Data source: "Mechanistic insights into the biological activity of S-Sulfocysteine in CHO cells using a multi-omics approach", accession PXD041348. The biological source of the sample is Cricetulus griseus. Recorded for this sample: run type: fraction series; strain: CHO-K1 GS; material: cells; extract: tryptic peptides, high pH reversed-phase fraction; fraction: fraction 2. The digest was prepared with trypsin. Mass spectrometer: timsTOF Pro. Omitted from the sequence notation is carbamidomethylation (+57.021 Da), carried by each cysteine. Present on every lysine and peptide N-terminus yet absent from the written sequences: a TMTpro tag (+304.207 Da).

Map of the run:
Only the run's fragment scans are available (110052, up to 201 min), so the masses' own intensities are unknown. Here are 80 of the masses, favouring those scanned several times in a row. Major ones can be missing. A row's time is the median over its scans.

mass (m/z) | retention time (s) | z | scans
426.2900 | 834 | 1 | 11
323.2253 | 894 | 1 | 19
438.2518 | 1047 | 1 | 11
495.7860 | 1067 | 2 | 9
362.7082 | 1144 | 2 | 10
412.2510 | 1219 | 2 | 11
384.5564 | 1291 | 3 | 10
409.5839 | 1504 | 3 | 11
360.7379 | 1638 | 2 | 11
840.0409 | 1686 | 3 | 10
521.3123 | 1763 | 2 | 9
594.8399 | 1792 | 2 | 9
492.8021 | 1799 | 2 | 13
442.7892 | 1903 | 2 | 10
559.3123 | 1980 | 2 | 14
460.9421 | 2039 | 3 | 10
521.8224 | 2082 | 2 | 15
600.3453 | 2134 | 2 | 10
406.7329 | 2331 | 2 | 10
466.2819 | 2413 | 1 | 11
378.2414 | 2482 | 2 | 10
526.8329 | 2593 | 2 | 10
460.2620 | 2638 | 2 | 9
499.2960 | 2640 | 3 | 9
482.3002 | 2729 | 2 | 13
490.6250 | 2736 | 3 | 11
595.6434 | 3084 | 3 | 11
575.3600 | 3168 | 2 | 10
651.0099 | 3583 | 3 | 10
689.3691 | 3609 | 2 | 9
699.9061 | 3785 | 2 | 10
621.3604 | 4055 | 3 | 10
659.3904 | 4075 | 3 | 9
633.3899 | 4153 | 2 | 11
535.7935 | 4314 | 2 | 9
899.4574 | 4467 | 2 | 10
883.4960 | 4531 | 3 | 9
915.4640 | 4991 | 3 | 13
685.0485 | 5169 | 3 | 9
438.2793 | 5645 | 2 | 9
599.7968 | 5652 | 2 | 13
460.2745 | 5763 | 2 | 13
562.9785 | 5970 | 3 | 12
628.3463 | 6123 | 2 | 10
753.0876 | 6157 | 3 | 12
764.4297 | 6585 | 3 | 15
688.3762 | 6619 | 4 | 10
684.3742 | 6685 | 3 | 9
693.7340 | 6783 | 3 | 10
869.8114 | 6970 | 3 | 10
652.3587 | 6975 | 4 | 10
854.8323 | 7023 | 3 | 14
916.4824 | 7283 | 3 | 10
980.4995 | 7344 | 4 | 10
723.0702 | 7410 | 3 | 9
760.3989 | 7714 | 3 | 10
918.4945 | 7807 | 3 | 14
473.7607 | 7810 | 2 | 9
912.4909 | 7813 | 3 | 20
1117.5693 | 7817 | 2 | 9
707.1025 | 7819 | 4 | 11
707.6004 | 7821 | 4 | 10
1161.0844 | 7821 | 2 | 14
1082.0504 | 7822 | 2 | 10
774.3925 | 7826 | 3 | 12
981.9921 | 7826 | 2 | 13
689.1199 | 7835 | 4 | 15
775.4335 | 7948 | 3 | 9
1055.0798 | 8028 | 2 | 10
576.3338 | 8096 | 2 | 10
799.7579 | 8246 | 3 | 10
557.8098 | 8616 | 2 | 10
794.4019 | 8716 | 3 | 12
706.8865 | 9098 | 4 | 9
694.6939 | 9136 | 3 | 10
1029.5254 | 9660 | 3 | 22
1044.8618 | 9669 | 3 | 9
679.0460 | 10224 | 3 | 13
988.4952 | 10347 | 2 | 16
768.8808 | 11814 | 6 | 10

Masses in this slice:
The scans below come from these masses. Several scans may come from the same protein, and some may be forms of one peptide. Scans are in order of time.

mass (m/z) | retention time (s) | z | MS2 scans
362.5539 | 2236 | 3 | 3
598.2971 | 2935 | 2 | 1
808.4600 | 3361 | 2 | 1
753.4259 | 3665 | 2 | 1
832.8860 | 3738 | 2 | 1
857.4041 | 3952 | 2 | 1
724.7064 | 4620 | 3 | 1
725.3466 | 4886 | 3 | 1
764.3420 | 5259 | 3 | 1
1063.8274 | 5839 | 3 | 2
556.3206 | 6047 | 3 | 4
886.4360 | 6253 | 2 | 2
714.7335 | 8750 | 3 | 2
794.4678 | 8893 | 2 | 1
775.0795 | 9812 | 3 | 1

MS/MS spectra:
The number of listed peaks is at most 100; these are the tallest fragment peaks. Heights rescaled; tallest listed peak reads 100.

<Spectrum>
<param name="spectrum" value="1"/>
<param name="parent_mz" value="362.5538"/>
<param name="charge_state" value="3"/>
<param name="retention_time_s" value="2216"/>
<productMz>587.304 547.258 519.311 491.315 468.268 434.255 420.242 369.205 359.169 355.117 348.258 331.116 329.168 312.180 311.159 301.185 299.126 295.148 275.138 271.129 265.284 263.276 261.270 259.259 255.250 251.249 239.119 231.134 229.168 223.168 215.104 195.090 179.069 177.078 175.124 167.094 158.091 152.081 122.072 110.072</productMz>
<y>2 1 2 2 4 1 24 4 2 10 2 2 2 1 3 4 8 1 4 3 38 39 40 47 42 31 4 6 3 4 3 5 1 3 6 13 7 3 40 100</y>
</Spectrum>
Assigned peaks: 110.072 is imm. H, 158.091 is y(1)-NH3, 295.148 is y(2)-NH3, 312.180 is y(2), 369.205 is y(3), 420.242 is b(1), 468.268 is y(4), 491.315 is a(2), 519.311 is b(2)
Leading candidate: DVVVGHR
How sure: probable
Source protein: Agrin (Agrn, A0A061IHM8)

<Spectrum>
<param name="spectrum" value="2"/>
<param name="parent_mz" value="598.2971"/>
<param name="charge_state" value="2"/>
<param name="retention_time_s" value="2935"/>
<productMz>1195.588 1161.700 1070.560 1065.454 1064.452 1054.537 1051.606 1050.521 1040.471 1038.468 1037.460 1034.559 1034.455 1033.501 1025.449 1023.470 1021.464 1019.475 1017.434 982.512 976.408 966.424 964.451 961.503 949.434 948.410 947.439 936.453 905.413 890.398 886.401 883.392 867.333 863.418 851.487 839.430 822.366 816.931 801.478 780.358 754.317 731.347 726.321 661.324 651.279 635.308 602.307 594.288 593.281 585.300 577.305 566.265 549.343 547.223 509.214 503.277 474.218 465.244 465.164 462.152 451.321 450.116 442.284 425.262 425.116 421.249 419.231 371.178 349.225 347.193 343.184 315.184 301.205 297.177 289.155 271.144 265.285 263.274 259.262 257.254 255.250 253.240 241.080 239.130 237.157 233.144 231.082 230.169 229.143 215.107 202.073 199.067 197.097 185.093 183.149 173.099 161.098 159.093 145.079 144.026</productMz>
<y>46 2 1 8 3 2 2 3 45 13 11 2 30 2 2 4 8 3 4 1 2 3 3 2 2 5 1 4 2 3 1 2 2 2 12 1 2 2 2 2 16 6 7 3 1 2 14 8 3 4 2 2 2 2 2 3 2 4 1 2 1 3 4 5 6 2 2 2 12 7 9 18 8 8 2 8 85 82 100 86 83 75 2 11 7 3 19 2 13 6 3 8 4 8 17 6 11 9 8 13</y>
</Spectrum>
Assigned peaks: 442.284 is y(4), 465.244 is b(1), 594.288 is b(2), 602.307 is y(5), 726.321 is a(3), 731.347 is y(6), 754.317 is b(3), 936.453 is a(5), 964.451 is b(5), 1021.464 is b(6), 1195.588 is parent
Leading candidate: CECPLGR
How sure: probable
Source protein: Agrin (Agrn, A0A061IHM8)

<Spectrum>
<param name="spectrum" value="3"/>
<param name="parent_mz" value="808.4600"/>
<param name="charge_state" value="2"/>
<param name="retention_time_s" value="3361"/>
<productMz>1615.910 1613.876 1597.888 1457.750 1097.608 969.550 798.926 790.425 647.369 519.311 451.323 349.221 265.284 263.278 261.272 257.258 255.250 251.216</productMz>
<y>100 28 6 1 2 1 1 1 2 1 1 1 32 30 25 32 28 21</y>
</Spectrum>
Assigned peaks: 451.323 is y(1), 519.311 is b(2), 647.369 is b(3), 969.550 is y(7), 1097.608 is y(8), 1615.910 is parent
Leading candidate: VDQGTTSTAK
How sure: probable
Source protein: IKBKB interacting protein (Ikbip, A0A8C2QIP6)

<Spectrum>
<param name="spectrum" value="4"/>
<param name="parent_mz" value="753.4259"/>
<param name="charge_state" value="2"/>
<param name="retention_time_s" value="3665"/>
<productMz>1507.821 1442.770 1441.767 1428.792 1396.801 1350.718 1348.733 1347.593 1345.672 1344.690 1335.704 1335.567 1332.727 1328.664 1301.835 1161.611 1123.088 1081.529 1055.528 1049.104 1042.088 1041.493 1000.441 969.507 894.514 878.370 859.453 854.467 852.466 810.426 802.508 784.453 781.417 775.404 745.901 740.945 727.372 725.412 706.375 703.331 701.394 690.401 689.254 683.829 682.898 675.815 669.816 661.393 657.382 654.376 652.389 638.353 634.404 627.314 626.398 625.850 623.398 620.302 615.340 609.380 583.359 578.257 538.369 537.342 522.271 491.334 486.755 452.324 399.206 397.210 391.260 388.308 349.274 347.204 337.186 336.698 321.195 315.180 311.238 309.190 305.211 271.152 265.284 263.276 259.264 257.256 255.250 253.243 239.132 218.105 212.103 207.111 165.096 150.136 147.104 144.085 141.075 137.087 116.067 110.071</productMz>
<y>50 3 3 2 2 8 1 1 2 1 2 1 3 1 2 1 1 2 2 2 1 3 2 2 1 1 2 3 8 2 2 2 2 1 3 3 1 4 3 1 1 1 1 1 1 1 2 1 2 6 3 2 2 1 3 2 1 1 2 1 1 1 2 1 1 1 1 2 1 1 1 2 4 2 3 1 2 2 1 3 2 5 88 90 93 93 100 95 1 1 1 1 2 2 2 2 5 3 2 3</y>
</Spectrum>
Assigned peaks: -
Leading candidate: unidentified

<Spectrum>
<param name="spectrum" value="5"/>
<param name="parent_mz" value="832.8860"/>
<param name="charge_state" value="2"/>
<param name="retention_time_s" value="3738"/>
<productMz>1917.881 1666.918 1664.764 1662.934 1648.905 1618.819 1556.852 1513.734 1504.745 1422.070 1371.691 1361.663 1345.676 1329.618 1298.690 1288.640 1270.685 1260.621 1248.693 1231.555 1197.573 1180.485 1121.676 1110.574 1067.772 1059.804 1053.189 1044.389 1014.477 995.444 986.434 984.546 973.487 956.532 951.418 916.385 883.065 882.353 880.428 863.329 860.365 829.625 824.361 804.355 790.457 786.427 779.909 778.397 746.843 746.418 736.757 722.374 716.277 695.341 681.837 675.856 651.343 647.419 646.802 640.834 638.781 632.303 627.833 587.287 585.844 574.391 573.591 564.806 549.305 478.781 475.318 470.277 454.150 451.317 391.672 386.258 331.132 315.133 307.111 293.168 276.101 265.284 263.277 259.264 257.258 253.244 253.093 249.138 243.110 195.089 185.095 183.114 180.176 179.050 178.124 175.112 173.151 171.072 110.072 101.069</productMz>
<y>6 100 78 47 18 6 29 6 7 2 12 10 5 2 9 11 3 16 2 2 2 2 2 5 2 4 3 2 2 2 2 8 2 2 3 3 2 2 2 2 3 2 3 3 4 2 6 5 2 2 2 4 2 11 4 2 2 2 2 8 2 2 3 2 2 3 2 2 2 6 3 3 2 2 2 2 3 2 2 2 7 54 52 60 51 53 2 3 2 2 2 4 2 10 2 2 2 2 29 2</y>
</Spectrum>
Assigned peaks: 110.072 is imm. H, 179.050 is y(1), 276.101 is y(2), 475.318 is b(2), 564.806 is b(9)^2+, 574.391 is b(3), 695.341 is b(11)^2+, 790.457 is b(5), 824.361 is parent-NH3^2+, 984.546 is b(7), 1110.574 is b(9)-H2O, 1288.640 is b(10), 1371.691 is b(11)-H2O, 1664.764 is parent
Leading candidate: GIVTDGHSGCTPC
How sure: unlikely
Source protein: Agrin (Agrn, A0A061IHM8), if the peptide is right

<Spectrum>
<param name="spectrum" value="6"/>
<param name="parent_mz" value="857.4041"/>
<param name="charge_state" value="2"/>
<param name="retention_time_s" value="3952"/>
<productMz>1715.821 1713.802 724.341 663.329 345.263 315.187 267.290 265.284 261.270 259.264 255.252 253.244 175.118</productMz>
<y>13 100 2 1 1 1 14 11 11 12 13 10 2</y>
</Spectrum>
Assigned peaks: 175.118 is y(1), 663.329 is y(6), 724.341 is b(3), 1713.802 is parent
Leading candidate: CVCPTECVASAR
How sure: probable
Source protein: Agrin (Agrn, A0A061IHM8)

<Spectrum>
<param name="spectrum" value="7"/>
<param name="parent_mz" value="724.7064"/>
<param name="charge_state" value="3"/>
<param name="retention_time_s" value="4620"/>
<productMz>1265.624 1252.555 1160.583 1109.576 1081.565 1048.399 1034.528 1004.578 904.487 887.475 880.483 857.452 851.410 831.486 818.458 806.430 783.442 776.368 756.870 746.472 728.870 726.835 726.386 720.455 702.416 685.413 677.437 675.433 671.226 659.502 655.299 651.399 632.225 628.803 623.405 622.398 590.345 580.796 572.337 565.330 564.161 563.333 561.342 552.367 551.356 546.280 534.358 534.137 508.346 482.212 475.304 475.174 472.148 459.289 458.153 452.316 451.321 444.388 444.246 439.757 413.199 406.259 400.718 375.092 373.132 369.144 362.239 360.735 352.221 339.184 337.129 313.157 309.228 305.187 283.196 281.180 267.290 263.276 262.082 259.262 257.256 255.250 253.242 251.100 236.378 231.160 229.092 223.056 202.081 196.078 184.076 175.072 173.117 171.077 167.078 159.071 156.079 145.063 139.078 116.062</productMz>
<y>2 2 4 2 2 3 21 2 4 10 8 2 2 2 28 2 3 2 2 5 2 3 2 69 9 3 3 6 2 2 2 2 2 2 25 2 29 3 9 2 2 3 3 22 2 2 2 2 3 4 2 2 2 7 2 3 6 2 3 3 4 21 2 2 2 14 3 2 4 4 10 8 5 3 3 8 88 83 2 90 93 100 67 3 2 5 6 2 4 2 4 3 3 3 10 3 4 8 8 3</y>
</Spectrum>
Assigned peaks: 352.221 is y(4)-NH3^2+, 360.735 is y(4)^2+, 406.259 is b(1), 451.321 is y(1), 534.358 is y(2)-H2O, 552.367 is y(2), 572.337 is b(3)-H2O, 590.345 is b(3), 623.405 is y(3), 685.413 is b(4)-H2O, 720.455 is y(4), 726.835 is y(11)-NH3^2+, 818.458 is b(5), 880.483 is y(5), 887.475 is b(6)-H2O, 1034.528 is b(7), 1081.565 is y(7), 1160.583 is b(9)-H2O
Leading candidate: TPSLDSEGSNCPATK
How sure: confident
Source protein: Agrin (Agrn, A0A061IHM8)

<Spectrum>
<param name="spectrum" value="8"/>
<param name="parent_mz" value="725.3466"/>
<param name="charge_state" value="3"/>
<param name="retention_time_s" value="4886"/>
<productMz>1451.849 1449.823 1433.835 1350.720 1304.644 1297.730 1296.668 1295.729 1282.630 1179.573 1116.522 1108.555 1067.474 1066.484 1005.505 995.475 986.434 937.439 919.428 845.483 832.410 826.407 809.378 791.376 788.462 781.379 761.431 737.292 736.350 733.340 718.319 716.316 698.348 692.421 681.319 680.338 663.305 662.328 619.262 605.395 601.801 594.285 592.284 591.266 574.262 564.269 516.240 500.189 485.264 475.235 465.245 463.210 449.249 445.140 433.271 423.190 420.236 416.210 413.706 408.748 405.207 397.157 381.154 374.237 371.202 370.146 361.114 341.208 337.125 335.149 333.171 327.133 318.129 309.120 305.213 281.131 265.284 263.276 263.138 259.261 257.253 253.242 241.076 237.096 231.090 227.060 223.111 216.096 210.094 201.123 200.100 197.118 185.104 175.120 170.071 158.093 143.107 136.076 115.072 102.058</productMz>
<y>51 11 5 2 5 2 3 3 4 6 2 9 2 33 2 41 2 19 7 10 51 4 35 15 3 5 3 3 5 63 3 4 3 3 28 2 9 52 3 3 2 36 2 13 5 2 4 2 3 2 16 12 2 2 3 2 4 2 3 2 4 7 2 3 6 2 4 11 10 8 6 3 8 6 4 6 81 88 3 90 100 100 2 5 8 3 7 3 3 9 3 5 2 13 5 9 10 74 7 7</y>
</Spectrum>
Assigned peaks: 136.076 is imm. Y, 158.093 is y(1)-NH3, 175.120 is y(1), 305.213 is tag ion, 335.149 is y(2), 463.210 is y(4), 465.245 is b(1), 591.266 is y(5), 594.285 is b(2), 663.305 is b(3)-H2O, 681.319 is b(3), 716.316 is y(7)-NH3, 733.340 is y(7), 781.379 is a(4), 791.376 is b(4)-H2O, 809.378 is b(4), 832.410 is y(8), 919.428 is b(5)-H2O, 937.439 is b(5), 995.475 is y(9), 1066.484 is b(6), 1108.555 is y(10), 1179.573 is b(7)
Leading candidate: CESQQELYVAAQGACR
How sure: confident
Source protein: Agrin (Agrn, A0A061IHM8)

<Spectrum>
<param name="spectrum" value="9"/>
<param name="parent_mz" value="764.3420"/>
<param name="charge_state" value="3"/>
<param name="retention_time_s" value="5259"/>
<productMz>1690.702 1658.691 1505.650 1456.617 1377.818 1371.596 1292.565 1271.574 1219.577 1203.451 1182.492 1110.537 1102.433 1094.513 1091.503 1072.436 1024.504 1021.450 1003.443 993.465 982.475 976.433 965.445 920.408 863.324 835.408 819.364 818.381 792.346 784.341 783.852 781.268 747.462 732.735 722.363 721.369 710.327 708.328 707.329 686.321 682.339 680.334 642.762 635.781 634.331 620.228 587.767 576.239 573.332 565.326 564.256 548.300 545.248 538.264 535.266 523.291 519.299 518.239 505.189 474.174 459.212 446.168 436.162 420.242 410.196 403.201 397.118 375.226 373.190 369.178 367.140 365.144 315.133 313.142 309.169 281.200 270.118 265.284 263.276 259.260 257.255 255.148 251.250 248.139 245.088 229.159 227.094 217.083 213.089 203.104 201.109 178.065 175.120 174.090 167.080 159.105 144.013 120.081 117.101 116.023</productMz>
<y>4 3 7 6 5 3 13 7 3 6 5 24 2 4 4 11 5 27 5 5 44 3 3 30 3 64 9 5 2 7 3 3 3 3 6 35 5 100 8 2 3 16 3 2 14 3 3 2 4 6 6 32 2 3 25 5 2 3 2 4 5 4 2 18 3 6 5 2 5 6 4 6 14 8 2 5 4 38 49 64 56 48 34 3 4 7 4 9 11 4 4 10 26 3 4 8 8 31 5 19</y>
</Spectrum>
Assigned peaks: 120.081 is imm. F, 175.120 is y(1), 217.083 is DT internal, 373.190 is VCL internal, 420.242 is b(1), 436.162 is CQF internal, 518.239 is y(4)-NH3, 535.266 is y(4), 548.300 is b(2), 634.331 is y(5), 635.781 is y(10)^2+, 680.334 is a(3), 686.321 is y(11)^2+, 708.328 is b(3), 721.369 is y(6), 792.346 is y(13)^2+, 818.381 is y(7)-NH3, 835.408 is y(7), 920.408 is b(5), 965.445 is y(8)-NH3, 982.475 is y(8), 993.465 is a(6), 1003.443 is b(6)-H2O, 1021.450 is b(6), 1110.537 is y(9), 1371.596 is y(11), 1456.617 is b(9)
Leading candidate: DQCPDTCQFNSVCLSR
How sure: confident
Source protein: Agrin (Agrn, A0A061IHM8)

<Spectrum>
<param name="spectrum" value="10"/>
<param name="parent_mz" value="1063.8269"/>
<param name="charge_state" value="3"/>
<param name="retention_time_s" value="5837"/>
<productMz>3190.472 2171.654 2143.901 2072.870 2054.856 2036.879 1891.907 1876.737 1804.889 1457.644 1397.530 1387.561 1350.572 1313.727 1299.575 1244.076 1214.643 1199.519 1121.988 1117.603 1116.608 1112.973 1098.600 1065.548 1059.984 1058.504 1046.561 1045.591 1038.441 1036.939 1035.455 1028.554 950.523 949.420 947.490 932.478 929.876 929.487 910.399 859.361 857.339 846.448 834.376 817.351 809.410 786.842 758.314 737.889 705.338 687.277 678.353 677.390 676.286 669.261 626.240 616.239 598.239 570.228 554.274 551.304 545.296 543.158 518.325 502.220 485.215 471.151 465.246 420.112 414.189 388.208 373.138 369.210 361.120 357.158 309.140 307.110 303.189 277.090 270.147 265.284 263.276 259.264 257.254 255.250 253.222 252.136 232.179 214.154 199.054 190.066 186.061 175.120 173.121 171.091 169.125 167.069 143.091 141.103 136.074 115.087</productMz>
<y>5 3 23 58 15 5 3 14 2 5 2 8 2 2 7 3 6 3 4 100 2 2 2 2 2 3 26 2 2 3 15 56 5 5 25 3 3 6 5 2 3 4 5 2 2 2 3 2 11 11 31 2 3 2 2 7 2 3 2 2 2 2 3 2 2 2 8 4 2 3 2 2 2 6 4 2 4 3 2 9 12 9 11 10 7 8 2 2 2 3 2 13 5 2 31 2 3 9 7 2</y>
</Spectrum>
Assigned peaks: 136.074 is imm. Y, 175.120 is y(1), 252.136 is PAT-H2O internal, 270.147 is PAT internal, 357.158 is VCP internal, 518.325 is b(2), 545.296 is y(4), 616.239 is PVCGSD internal, 678.353 is b(3), 705.338 is y(5), 786.842 is y(13)^2+, 817.351 is y(6)-NH3, 834.376 is y(6), 846.448 is b(5), 929.487 is b(6)-H2O, 929.876 is y(16)-H2O^2+, 947.490 is b(6), 1028.554 is b(7)-H2O, 1035.455 is y(8), 1036.939 is y(18)^2+, 1046.561 is b(7), 1112.973 is y(20)-H2O^2+, 1117.603 is b(8), 1121.988 is y(20)^2+, 1199.519 is y(22)-NH3^2+, 1214.643 is b(9), 1299.575 is y(10), 1313.727 is b(10), 1457.644 is y(12), 1876.737 is y(16), 2054.856 is y(18)-H2O, 2072.870 is y(18), 2143.901 is y(19)
Leading candidate: NVCPATVAPVCGSDASTYSNECELQR
How sure: confident
Source protein: Agrin (Agrn, A0A061IHM8)

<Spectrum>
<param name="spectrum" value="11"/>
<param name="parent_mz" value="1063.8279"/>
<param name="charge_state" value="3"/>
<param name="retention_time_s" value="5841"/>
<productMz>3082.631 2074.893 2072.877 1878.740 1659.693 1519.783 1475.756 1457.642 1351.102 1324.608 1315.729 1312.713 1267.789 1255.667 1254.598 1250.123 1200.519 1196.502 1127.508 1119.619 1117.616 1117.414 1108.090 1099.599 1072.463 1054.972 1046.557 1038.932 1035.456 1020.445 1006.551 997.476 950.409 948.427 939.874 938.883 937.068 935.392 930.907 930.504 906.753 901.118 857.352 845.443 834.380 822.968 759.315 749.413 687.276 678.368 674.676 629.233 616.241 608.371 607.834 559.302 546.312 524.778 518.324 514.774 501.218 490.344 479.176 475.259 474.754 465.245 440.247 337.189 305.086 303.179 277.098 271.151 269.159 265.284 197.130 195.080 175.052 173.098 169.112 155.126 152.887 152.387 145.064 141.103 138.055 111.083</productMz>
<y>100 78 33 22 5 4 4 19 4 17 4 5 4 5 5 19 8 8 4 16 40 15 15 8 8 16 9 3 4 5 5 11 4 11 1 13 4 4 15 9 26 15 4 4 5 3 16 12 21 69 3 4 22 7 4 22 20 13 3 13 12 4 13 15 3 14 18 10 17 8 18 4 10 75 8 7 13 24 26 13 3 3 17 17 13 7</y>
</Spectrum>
The same precursor as scan 10 and at about the same time. Recurring here: scan 10's b(2), b(3), b(7), b(8), y(6), y(8), y(12) and y(18).
Assigned peaks: 303.179 is y(2), 518.324 is b(2), 678.368 is b(3), 834.380 is y(6), 938.883 is y(16)^2+, 948.427 is y(7), 1035.456 is y(8), 1046.557 is b(7), 1072.463 is y(19)^2+, 1099.599 is b(8)-H2O, 1117.616 is b(8), 1457.642 is y(12), 1659.693 is y(14), 2072.877 is y(18)
Leading candidate: NVCPATVAPVCGSDASTYSNECELQR
How sure: probable
Source protein: Agrin (Agrn, A0A061IHM8)

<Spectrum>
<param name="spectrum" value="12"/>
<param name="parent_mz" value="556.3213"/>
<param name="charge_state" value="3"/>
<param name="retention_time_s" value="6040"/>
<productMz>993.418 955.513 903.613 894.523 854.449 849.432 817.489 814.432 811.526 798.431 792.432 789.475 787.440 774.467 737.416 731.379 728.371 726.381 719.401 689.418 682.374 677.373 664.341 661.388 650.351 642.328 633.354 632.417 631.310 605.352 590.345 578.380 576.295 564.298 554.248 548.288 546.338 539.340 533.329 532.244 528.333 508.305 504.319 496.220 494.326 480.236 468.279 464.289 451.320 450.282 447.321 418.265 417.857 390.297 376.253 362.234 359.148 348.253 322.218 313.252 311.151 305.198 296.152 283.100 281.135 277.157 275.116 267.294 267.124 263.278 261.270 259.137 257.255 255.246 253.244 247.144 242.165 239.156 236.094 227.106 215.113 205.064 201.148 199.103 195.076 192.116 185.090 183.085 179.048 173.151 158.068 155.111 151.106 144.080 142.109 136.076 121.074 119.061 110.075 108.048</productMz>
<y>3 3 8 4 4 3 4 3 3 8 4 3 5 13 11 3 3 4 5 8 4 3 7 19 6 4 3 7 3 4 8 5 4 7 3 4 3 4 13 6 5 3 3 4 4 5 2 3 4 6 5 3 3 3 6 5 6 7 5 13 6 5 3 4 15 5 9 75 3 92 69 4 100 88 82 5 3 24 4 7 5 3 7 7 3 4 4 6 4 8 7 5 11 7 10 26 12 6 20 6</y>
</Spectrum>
Assigned peaks: 451.320 is y(1), 533.329 is b(2), 590.345 is b(3), 661.388 is b(4), 677.373 is y(3)-H2O, 774.467 is b(5), 792.432 is y(4)
Leading candidate: DLGALTPDEK
How sure: probable
Source protein: Putative ATP-dependent RNA helicase DHX57 (Dhx57, A0A9J7H3Y2)

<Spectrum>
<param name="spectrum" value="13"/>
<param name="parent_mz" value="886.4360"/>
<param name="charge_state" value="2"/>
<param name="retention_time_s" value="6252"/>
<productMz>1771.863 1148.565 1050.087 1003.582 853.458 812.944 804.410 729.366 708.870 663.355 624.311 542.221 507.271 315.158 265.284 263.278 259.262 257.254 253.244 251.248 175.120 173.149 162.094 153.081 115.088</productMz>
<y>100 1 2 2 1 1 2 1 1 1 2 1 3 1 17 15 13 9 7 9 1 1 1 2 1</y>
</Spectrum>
Assigned peaks: 175.120 is y(1), 507.271 is b(2), 624.311 is y(6), 1148.565 is b(9), 1771.863 is parent
Leading candidate: SDGGLAPMDAFSGSR
How sure: possible
Source protein: 5-oxoprolinase isoform X1 (Oplah, A0A9J7FH15), if the peptide is right

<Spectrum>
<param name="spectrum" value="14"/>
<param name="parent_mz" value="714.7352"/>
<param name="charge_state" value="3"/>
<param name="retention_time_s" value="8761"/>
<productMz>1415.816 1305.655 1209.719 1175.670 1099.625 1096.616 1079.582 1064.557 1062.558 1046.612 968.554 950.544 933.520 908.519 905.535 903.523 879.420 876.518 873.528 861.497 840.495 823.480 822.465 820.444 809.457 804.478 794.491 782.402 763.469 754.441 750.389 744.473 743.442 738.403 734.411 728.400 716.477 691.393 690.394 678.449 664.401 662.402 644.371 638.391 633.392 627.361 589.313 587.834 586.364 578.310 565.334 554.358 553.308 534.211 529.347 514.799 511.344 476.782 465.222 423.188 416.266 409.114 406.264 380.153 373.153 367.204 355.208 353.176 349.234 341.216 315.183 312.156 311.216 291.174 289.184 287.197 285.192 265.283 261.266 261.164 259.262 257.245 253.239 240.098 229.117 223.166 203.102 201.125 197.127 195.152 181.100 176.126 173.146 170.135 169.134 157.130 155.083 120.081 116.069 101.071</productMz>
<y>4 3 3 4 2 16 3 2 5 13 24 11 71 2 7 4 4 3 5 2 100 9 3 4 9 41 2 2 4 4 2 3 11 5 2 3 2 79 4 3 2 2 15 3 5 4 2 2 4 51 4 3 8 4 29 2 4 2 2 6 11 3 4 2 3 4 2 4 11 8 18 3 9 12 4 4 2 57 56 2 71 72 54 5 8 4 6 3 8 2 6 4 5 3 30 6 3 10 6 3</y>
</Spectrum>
Assigned peaks: 101.071 is imm. Q, 169.134 is PV-CO internal, 197.127 is PV internal, 201.125 is DL-CO internal, 229.117 is DL internal, 312.156 is PVD internal, 406.264 is b(1), 416.266 is y(4), 529.347 is y(5), 578.310 is b(3), 644.371 is y(6), 691.393 is b(4), 743.442 is y(7), 804.478 is b(5), 823.480 is y(8)-NH3, 840.495 is y(8), 933.520 is b(6), 950.544 is y(9)-H2O, 968.554 is y(9), 1046.612 is b(7), 1079.582 is y(10)-NH3, 1096.616 is y(10), 1209.719 is y(11)
Leading candidate: TGDLLEIQQPVDLGALR
How sure: probable
Source protein: 5-oxoprolinase isoform X1 (Oplah, A0A9J7FH15)

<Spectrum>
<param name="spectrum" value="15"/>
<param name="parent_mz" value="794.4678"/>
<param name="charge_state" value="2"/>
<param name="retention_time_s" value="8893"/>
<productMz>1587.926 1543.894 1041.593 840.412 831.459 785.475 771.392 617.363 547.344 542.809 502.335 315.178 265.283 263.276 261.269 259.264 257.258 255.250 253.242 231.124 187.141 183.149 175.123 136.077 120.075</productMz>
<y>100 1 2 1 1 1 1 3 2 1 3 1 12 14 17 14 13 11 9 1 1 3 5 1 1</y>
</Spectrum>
Assigned peaks: 502.335 is y(4), 547.344 is b(2), 617.363 is y(5), 831.459 is y(7), 1041.593 is y(9), 1587.926 is parent
Leading candidate: LEPLVDDLTLR
How sure: probable
Source protein: IKBKB interacting protein (Ikbip, A0A8C2QIP6)

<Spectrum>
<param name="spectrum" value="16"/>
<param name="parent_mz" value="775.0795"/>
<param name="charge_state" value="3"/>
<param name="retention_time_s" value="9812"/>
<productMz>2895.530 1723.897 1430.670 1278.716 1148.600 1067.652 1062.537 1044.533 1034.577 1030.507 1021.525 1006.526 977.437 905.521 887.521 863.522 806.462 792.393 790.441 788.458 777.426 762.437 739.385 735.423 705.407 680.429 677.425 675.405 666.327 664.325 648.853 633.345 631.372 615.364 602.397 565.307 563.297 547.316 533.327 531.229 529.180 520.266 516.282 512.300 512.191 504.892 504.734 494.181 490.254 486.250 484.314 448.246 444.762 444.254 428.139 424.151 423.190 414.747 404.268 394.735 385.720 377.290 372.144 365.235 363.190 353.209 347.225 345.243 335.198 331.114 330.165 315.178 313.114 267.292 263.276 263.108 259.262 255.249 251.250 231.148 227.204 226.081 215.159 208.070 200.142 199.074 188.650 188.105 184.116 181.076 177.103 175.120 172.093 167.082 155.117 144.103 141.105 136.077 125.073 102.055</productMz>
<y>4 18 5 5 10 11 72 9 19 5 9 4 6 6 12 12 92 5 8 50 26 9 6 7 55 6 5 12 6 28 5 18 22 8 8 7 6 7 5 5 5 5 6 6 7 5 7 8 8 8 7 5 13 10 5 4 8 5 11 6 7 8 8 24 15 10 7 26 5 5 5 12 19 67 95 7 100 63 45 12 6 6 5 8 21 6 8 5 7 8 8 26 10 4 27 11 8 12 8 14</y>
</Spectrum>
Assigned peaks: 102.055 is imm. E, 175.120 is y(1), 330.165 is TVE internal, 490.254 is y(4), 533.327 is b(2), 664.325 is y(6), 705.407 is b(4), 788.458 is b(5)-H2O, 806.462 is b(5), 887.521 is b(6)-H2O, 905.521 is b(6), 1034.577 is b(7), 1044.533 is y(10)-H2O, 1062.537 is y(10), 1148.600 is b(8)
Leading candidate: VETATVENIGDLLSSSIDR
How sure: confident
Source protein: IKBKB interacting protein (Ikbip, A0A8C2QIP6)

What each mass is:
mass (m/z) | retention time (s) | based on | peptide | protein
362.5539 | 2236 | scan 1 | DVVVGHR | Agrn
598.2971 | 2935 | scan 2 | CECPLGR | Agrn
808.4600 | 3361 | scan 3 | VDQGTTSTAK | Ikbip
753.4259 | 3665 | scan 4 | not assigned | -
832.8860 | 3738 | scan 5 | GIVTDGHSGCTPC (only a guess) | Agrn, if the peptide is right
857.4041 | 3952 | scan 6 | CVCPTECVASAR | Agrn
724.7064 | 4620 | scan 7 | TPSLDSEGSNCPATK | Agrn
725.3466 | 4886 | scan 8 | CESQQELYVAAQGACR | Agrn
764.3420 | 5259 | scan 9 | DQCPDTCQFNSVCLSR | Agrn
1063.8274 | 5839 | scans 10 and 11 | NVCPATVAPVCGSDASTYSNECELQR | Agrn
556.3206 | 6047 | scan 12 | DLGALTPDEK | Dhx57
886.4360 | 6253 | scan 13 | SDGGLAPMDAFSGSR (uncertain) | Oplah, if the peptide is right
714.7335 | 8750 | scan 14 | TGDLLEIQQPVDLGALR | Oplah
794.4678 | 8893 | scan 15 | LEPLVDDLTLR | Ikbip
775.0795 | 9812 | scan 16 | VETATVENIGDLLSSSIDR | Ikbip

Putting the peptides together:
- Scans 1, 2, 6, 7, 8, 9, 10 and 11: 7 peptides of Agrin (Agrn, A0A061IHM8). These scans cover residues 202-227, 395-410, 555-566, 738-753, 1118-1132, 1603-1609 and 2010-2016 of its 2036 residues. Scan 5 may belong here too.
- Scans 3, 15 and 16: 3 peptides of IKBKB interacting protein (Ikbip, A0A8C2QIP6). These scans cover residues 154-163, 203-221 and 291-301 of its 345 residues.